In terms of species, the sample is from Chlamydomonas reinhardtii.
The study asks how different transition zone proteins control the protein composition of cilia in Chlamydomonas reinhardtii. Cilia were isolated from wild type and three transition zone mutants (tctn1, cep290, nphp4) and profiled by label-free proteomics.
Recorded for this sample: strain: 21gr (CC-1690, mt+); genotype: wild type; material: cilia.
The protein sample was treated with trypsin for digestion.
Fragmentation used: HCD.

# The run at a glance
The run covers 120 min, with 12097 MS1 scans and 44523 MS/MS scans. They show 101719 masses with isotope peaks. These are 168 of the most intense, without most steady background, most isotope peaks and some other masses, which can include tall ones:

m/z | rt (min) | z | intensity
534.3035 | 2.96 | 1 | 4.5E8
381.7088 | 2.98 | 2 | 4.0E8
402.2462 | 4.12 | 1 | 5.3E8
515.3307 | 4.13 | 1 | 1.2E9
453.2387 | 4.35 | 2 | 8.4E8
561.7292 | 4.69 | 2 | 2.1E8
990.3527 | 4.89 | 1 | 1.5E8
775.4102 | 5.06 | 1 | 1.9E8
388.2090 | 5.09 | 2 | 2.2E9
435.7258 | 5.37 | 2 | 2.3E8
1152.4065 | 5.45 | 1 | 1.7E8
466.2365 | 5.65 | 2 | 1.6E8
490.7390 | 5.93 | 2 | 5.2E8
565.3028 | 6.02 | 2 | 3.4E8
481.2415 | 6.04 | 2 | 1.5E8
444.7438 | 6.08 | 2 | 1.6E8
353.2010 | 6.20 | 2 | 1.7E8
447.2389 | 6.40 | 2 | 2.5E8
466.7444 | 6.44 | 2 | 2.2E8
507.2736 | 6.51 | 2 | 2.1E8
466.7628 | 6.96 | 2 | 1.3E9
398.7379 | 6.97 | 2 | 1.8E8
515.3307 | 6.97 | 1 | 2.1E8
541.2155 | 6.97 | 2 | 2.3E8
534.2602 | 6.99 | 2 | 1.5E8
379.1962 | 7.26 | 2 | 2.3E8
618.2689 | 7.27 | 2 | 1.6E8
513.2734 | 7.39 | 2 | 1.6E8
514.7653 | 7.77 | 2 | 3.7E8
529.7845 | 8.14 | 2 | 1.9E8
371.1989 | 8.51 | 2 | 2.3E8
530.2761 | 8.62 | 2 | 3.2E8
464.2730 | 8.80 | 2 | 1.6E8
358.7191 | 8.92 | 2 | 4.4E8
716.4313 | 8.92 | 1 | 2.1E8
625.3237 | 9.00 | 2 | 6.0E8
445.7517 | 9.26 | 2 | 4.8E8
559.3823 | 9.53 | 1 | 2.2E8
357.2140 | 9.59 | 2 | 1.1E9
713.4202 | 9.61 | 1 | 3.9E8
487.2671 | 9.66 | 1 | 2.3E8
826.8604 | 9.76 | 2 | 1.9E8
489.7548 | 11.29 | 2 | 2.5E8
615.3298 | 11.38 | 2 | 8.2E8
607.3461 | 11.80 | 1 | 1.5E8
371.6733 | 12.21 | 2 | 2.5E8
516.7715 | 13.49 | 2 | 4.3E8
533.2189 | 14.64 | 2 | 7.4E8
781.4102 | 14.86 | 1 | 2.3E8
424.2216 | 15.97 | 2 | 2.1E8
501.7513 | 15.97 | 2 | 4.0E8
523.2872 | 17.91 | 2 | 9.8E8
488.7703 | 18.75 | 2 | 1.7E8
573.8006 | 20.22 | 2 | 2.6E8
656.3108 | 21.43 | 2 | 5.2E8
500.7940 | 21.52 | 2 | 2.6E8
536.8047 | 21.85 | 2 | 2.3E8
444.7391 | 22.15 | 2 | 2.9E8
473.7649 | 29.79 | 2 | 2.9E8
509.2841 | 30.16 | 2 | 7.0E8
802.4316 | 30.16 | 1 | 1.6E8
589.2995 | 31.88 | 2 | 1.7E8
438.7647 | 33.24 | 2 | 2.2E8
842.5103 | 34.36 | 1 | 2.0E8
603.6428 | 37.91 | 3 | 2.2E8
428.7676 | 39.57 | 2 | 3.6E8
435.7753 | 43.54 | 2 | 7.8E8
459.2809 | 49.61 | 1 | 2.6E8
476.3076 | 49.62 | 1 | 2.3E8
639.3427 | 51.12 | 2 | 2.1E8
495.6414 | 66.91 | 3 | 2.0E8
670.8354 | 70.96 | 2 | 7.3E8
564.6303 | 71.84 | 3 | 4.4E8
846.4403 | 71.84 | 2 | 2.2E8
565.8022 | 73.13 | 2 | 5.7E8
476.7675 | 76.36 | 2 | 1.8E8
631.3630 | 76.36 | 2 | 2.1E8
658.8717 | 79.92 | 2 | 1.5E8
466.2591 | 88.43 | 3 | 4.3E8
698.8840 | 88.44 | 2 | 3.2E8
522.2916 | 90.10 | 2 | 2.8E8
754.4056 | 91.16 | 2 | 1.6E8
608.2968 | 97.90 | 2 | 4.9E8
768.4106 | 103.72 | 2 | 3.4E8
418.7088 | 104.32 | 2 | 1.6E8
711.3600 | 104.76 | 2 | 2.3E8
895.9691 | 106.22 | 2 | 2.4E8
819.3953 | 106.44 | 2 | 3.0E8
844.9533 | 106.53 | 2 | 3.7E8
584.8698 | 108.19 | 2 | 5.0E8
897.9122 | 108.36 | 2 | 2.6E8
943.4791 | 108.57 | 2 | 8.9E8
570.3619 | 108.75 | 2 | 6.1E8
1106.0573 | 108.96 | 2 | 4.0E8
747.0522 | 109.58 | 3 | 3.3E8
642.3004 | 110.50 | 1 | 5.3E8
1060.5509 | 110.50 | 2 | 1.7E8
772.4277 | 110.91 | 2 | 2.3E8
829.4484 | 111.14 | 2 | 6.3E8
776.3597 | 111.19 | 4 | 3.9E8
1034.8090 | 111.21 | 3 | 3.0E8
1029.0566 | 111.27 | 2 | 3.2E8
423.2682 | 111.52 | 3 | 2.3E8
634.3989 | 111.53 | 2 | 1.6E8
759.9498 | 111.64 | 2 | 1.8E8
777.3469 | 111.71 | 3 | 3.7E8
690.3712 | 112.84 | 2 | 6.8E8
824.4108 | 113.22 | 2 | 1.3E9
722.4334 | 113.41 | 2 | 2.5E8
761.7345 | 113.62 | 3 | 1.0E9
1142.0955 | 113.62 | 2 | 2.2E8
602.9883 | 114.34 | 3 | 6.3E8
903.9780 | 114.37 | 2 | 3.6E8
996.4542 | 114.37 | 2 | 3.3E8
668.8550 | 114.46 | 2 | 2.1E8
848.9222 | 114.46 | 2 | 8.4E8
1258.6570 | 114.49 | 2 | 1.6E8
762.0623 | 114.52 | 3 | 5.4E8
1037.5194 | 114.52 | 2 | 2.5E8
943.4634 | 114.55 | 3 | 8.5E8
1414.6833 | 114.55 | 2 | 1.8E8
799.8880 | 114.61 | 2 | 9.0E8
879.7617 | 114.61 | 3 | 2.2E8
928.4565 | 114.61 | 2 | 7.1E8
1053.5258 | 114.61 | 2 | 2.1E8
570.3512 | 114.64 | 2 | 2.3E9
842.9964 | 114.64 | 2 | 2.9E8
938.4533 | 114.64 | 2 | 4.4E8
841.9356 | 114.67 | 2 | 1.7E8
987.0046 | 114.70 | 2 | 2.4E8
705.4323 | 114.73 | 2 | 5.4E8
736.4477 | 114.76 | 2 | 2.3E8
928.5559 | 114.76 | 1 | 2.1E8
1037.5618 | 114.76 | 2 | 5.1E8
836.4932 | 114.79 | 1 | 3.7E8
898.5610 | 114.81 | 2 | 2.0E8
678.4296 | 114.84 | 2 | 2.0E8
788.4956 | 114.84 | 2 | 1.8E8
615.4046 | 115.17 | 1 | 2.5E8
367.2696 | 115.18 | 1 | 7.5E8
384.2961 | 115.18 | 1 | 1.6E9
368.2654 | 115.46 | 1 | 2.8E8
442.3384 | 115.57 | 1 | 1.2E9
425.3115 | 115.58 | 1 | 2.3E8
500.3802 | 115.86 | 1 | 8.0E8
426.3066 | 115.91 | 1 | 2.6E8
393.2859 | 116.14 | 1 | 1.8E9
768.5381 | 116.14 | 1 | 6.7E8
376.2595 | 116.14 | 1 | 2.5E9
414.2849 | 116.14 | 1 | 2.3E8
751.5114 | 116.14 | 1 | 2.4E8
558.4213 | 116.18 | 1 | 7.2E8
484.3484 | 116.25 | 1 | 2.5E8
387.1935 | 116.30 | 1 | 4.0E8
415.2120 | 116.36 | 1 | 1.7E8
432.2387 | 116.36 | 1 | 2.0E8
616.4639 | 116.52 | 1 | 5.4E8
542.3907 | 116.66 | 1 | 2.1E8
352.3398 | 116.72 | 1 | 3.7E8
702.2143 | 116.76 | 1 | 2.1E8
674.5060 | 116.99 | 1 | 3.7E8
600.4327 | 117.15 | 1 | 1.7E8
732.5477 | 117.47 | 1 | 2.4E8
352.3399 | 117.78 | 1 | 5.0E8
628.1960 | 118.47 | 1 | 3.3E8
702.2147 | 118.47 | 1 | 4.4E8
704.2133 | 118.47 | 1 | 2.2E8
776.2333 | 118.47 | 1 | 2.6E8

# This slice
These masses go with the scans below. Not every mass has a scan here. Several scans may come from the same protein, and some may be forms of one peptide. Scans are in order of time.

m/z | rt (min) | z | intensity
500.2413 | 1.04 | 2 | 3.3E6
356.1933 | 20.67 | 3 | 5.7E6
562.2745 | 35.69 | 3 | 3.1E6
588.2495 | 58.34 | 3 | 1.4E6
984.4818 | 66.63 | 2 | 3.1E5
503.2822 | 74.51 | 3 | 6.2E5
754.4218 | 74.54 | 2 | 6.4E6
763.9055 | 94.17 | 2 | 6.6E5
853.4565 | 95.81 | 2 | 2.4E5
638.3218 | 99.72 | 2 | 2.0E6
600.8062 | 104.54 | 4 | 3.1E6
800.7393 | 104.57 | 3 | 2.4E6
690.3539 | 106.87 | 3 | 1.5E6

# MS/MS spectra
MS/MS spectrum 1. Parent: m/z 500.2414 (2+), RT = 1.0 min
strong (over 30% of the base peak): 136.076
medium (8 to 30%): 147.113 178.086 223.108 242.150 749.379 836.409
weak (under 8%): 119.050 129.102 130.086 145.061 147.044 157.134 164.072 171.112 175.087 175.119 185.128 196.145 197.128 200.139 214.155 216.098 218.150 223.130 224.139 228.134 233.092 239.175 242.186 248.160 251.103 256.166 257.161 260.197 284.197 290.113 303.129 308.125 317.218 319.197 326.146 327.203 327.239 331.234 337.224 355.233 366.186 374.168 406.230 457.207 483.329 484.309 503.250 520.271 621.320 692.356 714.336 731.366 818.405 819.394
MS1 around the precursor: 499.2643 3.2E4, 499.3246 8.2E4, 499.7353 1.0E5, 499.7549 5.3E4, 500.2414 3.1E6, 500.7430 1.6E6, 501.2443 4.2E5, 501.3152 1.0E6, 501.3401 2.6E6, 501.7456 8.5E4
Best hit: YSEESRTK
Probability correct: 60%
Fragment matches: 129.10: y1-H2O | 130.09: y1-NH3 | 136.08: immonium Y | 147.11: y1 | 223.11: a2 | 233.09: b2-H2O | 248.16: y2 | 251.10: b2 | 366.19: y6-H2O 2+ | 731.37: y6-H2O | 749.38: y6 | 818.41: y7-H2O | 836.41: y7

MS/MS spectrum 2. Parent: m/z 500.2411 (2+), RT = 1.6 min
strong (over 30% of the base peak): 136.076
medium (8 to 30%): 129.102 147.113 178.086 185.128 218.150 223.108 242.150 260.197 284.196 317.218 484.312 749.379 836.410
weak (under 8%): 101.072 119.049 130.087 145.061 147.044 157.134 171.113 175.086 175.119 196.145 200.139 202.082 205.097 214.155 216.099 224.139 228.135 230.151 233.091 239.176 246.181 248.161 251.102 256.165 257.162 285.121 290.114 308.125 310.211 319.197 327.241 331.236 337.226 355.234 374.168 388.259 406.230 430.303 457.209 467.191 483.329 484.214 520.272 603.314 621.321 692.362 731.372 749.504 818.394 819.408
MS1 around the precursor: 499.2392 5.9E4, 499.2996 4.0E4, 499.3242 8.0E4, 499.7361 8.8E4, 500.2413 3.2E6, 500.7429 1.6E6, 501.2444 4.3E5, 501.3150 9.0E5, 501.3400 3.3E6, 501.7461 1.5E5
Best hit: YSEESRTK
Probability correct: 65%
Fragment matches: 129.10: y1-H2O | 130.09: y1-NH3 | 136.08: immonium Y | 147.11: y1 | 223.11: a2 | 230.15: y2-H2O | 233.09: b2-H2O | 248.16: y2 | 251.10: b2 | 603.31: y5-NH3 | 731.37: y6-H2O | 749.38: y6 | 818.39: y7-H2O | 836.41: y7

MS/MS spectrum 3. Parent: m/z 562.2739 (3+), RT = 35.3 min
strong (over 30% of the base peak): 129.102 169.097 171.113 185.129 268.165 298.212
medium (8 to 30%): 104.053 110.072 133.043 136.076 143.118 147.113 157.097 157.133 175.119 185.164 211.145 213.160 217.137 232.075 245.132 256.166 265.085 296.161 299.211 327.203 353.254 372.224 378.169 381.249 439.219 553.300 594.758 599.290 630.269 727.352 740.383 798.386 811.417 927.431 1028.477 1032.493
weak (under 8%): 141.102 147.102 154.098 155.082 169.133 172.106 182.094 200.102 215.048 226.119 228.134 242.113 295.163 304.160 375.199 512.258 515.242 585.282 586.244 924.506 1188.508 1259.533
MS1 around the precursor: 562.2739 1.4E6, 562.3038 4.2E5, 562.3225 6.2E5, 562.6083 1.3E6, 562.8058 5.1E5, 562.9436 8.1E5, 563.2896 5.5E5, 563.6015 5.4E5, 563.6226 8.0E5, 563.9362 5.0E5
Best hit: GVVAVAC(+57.02)TEAQSHAER
Probability correct: 99%
Fragment matches: 110.07: immonium H | 129.10: a2 | 133.04: immonium C(cam) | 157.10: b2 | 175.12: y1 | 256.17: b3 | 299.21: a4 | 304.16: y2 | 327.20: b4 | 375.20: y3 | 512.26: y4 | 586.24: y10-NH3 2+ | 594.76: y10 2+ | 599.29: y5 | 727.35: y6 | 740.38: b8-H2O | 798.39: y7 | 927.43: y8 | 1028.48: y9 | 1188.51: y10 | 1259.53: y11

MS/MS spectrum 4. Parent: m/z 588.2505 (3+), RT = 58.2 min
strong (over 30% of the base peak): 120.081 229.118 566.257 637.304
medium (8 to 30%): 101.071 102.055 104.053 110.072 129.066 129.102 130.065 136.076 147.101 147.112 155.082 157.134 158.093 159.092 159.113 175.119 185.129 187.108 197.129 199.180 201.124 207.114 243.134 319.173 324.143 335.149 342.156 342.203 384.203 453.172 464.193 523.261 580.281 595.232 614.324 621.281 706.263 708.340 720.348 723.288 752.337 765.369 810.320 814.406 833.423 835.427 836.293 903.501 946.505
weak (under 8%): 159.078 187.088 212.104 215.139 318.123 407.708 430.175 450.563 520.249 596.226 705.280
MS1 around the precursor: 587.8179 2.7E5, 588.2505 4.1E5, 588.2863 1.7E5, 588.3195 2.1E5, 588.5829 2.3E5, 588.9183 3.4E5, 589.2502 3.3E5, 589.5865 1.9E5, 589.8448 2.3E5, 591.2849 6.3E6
Best hit: DAHELWNSSQMEC(+57.02)R
Probability correct: 99%
Fragment matches: 101.07: immonium Q | 102.06: immonium E | 104.05: immonium M | 110.07: immonium H | 158.09: y1-NH3 | 159.08: a2 | 159.09: immonium W | 175.12: y1 | 318.12: y2-NH3 | 335.15: y2 | 453.17: b4 | 464.19: y3 | 566.26: b5 | 595.23: y4 | 705.28: y5-H2O | 706.26: y5-NH3 | 723.29: y5 | 752.34: b6 | 810.32: y6

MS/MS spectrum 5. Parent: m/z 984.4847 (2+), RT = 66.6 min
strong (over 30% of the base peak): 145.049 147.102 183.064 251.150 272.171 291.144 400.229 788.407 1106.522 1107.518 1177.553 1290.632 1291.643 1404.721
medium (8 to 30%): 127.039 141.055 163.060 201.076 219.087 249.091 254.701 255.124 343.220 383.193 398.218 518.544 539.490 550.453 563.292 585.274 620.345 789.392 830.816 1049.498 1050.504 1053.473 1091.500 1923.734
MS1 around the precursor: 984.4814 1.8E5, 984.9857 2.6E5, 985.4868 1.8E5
Best hit: unknown

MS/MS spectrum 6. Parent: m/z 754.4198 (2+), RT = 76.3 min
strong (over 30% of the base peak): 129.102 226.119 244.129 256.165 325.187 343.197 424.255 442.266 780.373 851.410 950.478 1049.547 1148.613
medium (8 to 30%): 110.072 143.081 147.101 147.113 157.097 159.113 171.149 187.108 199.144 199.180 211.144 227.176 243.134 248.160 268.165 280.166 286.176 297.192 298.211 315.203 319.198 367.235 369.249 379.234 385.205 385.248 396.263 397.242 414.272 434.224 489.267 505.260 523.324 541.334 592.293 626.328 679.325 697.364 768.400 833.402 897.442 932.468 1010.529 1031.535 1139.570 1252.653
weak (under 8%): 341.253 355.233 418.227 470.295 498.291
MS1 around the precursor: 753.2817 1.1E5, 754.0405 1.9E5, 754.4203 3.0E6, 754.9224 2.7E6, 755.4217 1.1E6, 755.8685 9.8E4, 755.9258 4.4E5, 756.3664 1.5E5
Best hit: AALLELEAAHAAAEK
Probability correct: 90%
Fragment matches: 110.07: immonium H | 129.10: y1-H2O | 143.08: b2 | 147.11: y1 | 256.17: b3 | 341.25: a4 | 369.25: b4 | 418.23: y4 | 470.30: a5 | 489.27: y5 | 498.29: b5 | 626.33: y6 | 697.36: y7 | 768.40: y8 | 897.44: y9 | 1010.53: y10 | 1139.57: y11 | 1252.65: y12

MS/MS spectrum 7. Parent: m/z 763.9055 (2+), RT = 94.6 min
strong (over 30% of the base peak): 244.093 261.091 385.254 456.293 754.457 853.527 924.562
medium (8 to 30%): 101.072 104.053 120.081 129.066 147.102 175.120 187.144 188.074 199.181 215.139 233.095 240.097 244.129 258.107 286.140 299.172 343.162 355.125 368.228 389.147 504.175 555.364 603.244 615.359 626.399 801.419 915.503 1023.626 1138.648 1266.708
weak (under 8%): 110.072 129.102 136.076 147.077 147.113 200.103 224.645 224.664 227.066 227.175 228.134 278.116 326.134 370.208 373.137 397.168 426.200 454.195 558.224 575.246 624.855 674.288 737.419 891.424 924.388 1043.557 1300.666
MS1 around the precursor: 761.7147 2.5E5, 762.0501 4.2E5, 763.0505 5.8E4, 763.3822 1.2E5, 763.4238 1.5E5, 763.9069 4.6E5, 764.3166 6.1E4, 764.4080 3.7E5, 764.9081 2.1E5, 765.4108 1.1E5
Best hit: MEQDVAVQAVAPLR
Probability correct: 99%
Fragment matches: 101.07: immonium Q | 104.05: immonium M | 175.12: y1 | 200.10: internal QA | 228.13: internal VQ | 233.10: a2 | 240.10: internal EQ-H2O | 244.09: internal QD | 258.11: internal EQ | 261.09: b2 | 286.14: internal DVA | 299.17: internal AVQ | 343.16: internal QDV | 355.13: internal EQD-H2O | 368.23: y3-NH3 | 370.21: internal AVQA | 373.14: internal EQD | 385.25: y3 | 389.15: b3 | 456.29: y4 | 504.18: b4 | 555.36: y5 | 575.25: a5 | 603.24: b5 | 624.86: y12-H2O 2+ | 626.40: y6 | 674.29: b6 | 737.42: y7-NH3 | 754.46: y7 | 853.53: y8 | 924.56: y9 | 1023.63: y10 | 1138.65: y11 | 1266.71: y12

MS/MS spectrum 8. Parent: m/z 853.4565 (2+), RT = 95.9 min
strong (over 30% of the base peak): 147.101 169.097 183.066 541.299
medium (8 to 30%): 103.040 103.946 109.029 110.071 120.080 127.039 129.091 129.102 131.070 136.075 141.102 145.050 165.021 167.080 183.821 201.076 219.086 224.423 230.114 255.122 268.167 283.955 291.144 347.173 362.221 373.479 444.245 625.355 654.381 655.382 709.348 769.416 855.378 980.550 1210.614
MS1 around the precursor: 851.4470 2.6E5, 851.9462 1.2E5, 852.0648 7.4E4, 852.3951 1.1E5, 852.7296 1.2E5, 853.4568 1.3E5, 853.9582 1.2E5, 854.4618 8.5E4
Best hit: PAVTQTEPLDLPPEAK
Probability correct: 90%
Fragment matches: 129.10: y1-H2O | 141.10: a2 | 169.10: b2 | 268.17: b3 | 444.25: y4 | 541.30: y5 | 654.38: y6 | 709.35: b7-H2O | 769.42: y7

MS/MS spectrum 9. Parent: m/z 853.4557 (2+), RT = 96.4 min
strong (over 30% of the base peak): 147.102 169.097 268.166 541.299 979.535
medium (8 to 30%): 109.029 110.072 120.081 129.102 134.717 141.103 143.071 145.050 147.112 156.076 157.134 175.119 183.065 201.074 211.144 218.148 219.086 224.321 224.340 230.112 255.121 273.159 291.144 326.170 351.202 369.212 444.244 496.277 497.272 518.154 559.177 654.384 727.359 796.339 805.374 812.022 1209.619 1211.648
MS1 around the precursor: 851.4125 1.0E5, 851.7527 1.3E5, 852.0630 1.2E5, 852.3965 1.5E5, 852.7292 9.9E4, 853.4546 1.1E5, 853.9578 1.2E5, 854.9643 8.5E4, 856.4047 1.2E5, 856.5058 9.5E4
The same precursor as scan 8. Recurring here: scan 8's b2, b3, y4, y5 and y6.
Best hit: PAVTQTEPLDLPPEAK
Probability correct: 99%
Fragment matches: 129.10: y1-H2O | 141.10: a2 | 147.11: y1 | 169.10: b2 | 211.14: internal PL | 218.15: y2 | 230.11: internal TQ | 268.17: b3 | 326.17: internal PLD | 351.20: b4-H2O | 369.21: b4 | 444.24: y4 | 497.27: b5 | 541.30: y5 | 654.38: y6 | 727.36: b7 | 979.54: y9 | 1209.62: y11

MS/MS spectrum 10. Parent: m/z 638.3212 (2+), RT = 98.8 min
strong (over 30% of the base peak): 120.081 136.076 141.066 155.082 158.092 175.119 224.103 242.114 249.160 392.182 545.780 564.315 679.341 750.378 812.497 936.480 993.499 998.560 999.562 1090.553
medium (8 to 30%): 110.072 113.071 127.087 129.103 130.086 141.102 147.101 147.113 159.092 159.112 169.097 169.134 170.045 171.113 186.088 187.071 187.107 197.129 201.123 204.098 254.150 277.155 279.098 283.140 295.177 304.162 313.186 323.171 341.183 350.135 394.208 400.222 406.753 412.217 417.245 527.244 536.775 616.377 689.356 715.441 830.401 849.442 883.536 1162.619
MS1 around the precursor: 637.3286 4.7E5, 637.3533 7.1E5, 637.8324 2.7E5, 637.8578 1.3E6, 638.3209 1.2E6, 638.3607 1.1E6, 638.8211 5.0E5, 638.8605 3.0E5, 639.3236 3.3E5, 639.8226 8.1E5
Best hit: NAPGSVADFLER
Probability correct: 99%
Fragment matches: 120.08: immonium F | 127.09: internal PG-CO | 141.10: internal AP-CO | 155.08: internal PG | 158.09: a2 | 159.11: internal SV-CO | 169.10: internal AP | 171.11: internal VA | 175.12: y1 | 186.09: b2 | 187.07: internal AD | 187.11: internal SV | 224.10: internal PGS-H2O | 242.11: internal PGS | 283.14: b3 | 304.16: y2 | 341.18: internal PGSV | 400.22: y3-NH3 | 412.22: internal PGSVA | 417.25: y3 | 527.24: internal PGSVAD | 536.78: y10-H2O 2+ | 545.78: y10 2+ | 564.32: y4 | 679.34: y5 | 750.38: y6 | 849.44: y7 | 936.48: y8 | 993.50: y9 | 1090.55: y10
Likely interfering peptide: IYDAPVGGTLLR, 2+, precursor 637.86. Ions: 277.16: b2 | 392.18: b3 | 616.38: y6 | 812.50: y8 | 883.54: y9 | 998.56: y10

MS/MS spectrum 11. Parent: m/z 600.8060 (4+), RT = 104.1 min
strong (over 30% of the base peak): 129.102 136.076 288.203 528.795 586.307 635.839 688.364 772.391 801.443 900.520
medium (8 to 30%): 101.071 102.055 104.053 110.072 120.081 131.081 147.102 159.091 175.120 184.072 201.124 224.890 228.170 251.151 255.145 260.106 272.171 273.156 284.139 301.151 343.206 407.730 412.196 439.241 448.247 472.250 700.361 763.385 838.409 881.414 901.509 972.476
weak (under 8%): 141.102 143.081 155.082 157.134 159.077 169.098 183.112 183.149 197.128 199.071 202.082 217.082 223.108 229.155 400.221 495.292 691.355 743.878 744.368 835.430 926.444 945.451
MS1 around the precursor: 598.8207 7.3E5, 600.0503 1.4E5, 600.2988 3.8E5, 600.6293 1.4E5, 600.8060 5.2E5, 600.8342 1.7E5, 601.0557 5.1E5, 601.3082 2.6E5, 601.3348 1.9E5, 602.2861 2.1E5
Best hit: VKPWQSMGSEVDIEEASVRPR
Probability correct: 99%
Fragment matches: 101.07: immonium Q | 102.06: immonium E | 104.05: immonium M | 159.09: immonium W | 175.12: y1 | 228.17: b2 | 255.15: y2-NH3 | 272.17: y2 | 343.21: y6 2+ | 407.73: y7 2+ | 412.20: internal PWQ | 472.25: y8 2+ | 528.80: y9 2+ | 586.31: y10 2+ | 635.84: y11 2+ | 691.36: y12-H2O 2+ | 700.36: y12 2+ | 743.88: y13 2+ | 763.39: y14-H2O 2+ | 772.39: y14 2+ | 881.41: y16 2+ | 945.45: y17 2+

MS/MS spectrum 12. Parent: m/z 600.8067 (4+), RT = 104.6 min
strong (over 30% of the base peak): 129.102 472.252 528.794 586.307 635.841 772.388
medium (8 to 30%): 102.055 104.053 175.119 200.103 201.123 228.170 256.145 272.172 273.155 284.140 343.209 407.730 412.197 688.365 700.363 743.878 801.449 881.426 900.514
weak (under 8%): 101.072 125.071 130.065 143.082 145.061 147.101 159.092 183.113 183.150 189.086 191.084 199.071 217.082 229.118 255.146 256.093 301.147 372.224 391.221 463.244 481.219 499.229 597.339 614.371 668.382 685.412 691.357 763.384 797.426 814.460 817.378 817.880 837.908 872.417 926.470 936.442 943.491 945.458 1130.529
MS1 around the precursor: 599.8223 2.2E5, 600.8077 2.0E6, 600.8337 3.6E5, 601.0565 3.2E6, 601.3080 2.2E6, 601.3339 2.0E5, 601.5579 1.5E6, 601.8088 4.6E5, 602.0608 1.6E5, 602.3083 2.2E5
Same precursor as scan 11. Recurring here: that scan's y9 2+, y10 2+, y11 2+, y12 2+, y13 2+, y14 2+, y16 2+ and y17 2+.
Best hit: VKPWQSMGSEVDIEEASVRPR
Probability correct: 99%
Fragment matches: 101.07: immonium Q | 102.06: immonium E | 104.05: immonium M | 145.06: internal GS | 159.09: immonium W | 175.12: y1 | 189.09: internal SE-CO | 199.07: internal SE-H2O | 201.12: internal EV-CO | 217.08: internal SE | 228.17: b2 | 229.12: internal EV | 255.15: y2-NH3 | 256.15: internal PW-CO | 272.17: y2 | 284.14: internal PW | 343.21: y6 2+ | 407.73: y7 2+ | 412.20: internal PWQ | 463.24: y8-H2O 2+ | 472.25: y8 2+ | 499.23: internal PWQS | 528.79: y9 2+ | 586.31: y10 2+ | 614.37: y5 | 635.84: y11 2+ | 668.38: y6-NH3 | 685.41: y6 | 691.36: y12-H2O 2+ | 700.36: y12 2+ | 743.88: y13 2+ | 763.38: y14-H2O 2+ | 772.39: y14 2+ | 797.43: y7-NH3 | 814.46: y7 | 837.91: y15 2+ | 872.42: y16-H2O 2+ | 881.43: y16 2+ | 926.47: y8-NH3 | 936.44: y17-H2O 2+ | 943.49: y8 | 945.46: y17 2+ | 1130.53: b10

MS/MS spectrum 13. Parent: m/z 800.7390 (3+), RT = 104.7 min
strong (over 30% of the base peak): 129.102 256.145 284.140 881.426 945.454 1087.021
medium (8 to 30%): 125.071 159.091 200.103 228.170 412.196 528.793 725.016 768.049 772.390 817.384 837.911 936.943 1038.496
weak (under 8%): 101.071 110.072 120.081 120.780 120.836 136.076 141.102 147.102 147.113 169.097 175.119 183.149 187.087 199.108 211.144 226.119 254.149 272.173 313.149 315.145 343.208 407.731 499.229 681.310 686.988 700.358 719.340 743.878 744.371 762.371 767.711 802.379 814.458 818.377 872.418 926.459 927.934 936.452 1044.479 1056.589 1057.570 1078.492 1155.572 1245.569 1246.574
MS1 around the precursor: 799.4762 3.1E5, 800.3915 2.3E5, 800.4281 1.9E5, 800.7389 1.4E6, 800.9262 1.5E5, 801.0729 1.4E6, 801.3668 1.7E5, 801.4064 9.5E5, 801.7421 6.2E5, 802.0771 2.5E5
The same neutral mass as scan 11, at another charge. Recurring here: that scan's y6 2+, y7 2+, y9 2+, y12 2+, y13 2+, y14 2+, y16 2+ and y17 2+.
Best hit: VKPWQSMGSEVDIEEASVRPR
Probability correct: 99%
Fragment matches: 101.07: immonium Q | 159.09: immonium W | 175.12: y1 | 211.14: b2-NH3 | 228.17: b2 | 256.15: internal PW-CO | 272.17: y2 | 284.14: internal PW | 315.15: internal WQ | 343.21: y6 2+ | 407.73: y7 2+ | 412.20: internal PWQ | 499.23: internal PWQS | 528.79: y9 2+ | 700.36: y12 2+ | 725.02: y19 3+ | 743.88: y13 2+ | 767.71: y20 3+ | 768.05: y20 3+ 13C | 772.39: y14 2+ | 814.46: y7 | 837.91: y15 2+ | 872.42: y16-H2O 2+ | 881.43: y16 2+ | 936.45: y17-H2O 2+ | 936.94: y17-NH3 2+ | 945.45: y17 2+ | 1038.50: y18 2+ | 1056.59: y9 | 1087.02: y19 2+

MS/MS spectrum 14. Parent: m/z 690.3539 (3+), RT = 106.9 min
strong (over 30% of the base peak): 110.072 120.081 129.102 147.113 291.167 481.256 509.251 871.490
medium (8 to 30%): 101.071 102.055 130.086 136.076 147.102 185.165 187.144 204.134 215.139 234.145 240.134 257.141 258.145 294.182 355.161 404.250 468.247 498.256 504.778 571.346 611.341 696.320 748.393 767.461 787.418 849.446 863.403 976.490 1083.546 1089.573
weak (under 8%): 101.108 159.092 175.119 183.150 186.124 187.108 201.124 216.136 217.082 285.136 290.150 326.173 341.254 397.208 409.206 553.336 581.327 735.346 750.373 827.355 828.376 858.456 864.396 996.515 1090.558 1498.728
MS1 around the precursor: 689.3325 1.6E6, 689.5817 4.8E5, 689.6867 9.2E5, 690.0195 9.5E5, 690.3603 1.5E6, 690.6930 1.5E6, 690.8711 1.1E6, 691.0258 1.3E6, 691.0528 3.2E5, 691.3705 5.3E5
Best hit: KETLVSEAQSFTHLTYSK
Probability correct: 90%
Fragment matches: 101.07: immonium Q | 101.11: a1 | 102.06: immonium E | 110.07: immonium H | 120.08: immonium F | 129.10: y1-H2O | 130.09: y1-NH3 | 136.08: immonium Y | 147.11: y1 | 216.14: y2-H2O | 234.15: y2 | 240.13: b2-H2O | 258.15: b2 | 397.21: y3 | 498.26: y4 | 553.34: b5-H2O | 571.35: b5 | 611.34: y5 | 748.39: y6 | 787.42: b7 | 849.45: y7 | 858.46: b8 | 996.52: y8 | 1083.55: y9 | 1498.73: y13
Likely interfering peptide: KLVTLENNQSLMSAEDFK, 3+, precursor 689.69. Ions: 294.18: y2 | 341.25: b3 | 409.21: y3 | 696.32: y6 | 827.36: y7

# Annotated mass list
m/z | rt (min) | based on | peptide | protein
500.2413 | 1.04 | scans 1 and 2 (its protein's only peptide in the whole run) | YSEESRTK (uncertain) | Elongator complex protein 3 (A0A2K3DLH9), if the peptide is right (rests on one peptide)
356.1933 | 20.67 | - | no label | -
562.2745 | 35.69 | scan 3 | GVVAVAC(+57.02)TEAQSHAER | Uncharacterized protein (A8J3B6)
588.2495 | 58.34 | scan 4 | DAHELWNSSQMEC(+57.02)R | Uncharacterized protein (A8J3B6)
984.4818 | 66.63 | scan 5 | no label | -
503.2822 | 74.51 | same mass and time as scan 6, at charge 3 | AALLELEAAHAAAEK | Uncharacterized protein (A8J3B6)
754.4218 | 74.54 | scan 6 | AALLELEAAHAAAEK | Uncharacterized protein (A8J3B6)
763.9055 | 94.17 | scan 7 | MEQDVAVQAVAPLR | Uncharacterized protein (A8J3B6)
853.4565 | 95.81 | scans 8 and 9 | PAVTQTEPLDLPPEAK | Uncharacterized protein (A8J3B6)
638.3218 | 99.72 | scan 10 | NAPGSVADFLER | Uncharacterized protein (A8J3B6)
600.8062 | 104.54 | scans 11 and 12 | VKPWQSMGSEVDIEEASVRPR | Uncharacterized protein (A8J3B6)
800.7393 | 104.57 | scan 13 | VKPWQSMGSEVDIEEASVRPR | Uncharacterized protein (A8J3B6)
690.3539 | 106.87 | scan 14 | KETLVSEAQSFTHLTYSK | Uncharacterized protein (A8J3B6)

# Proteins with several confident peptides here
- Scans 3, 4, 6, 7, 8, 9, 10, 11, 12, 13 and 14: 8 peptides of Uncharacterized protein (CHLRE_16g674515v5, A8J3B6). These scans cover residues 249-263, 274-294, 320-333, 345-358, 372-387, 396-407, 445-462 and 477-492 of its 1024 residues.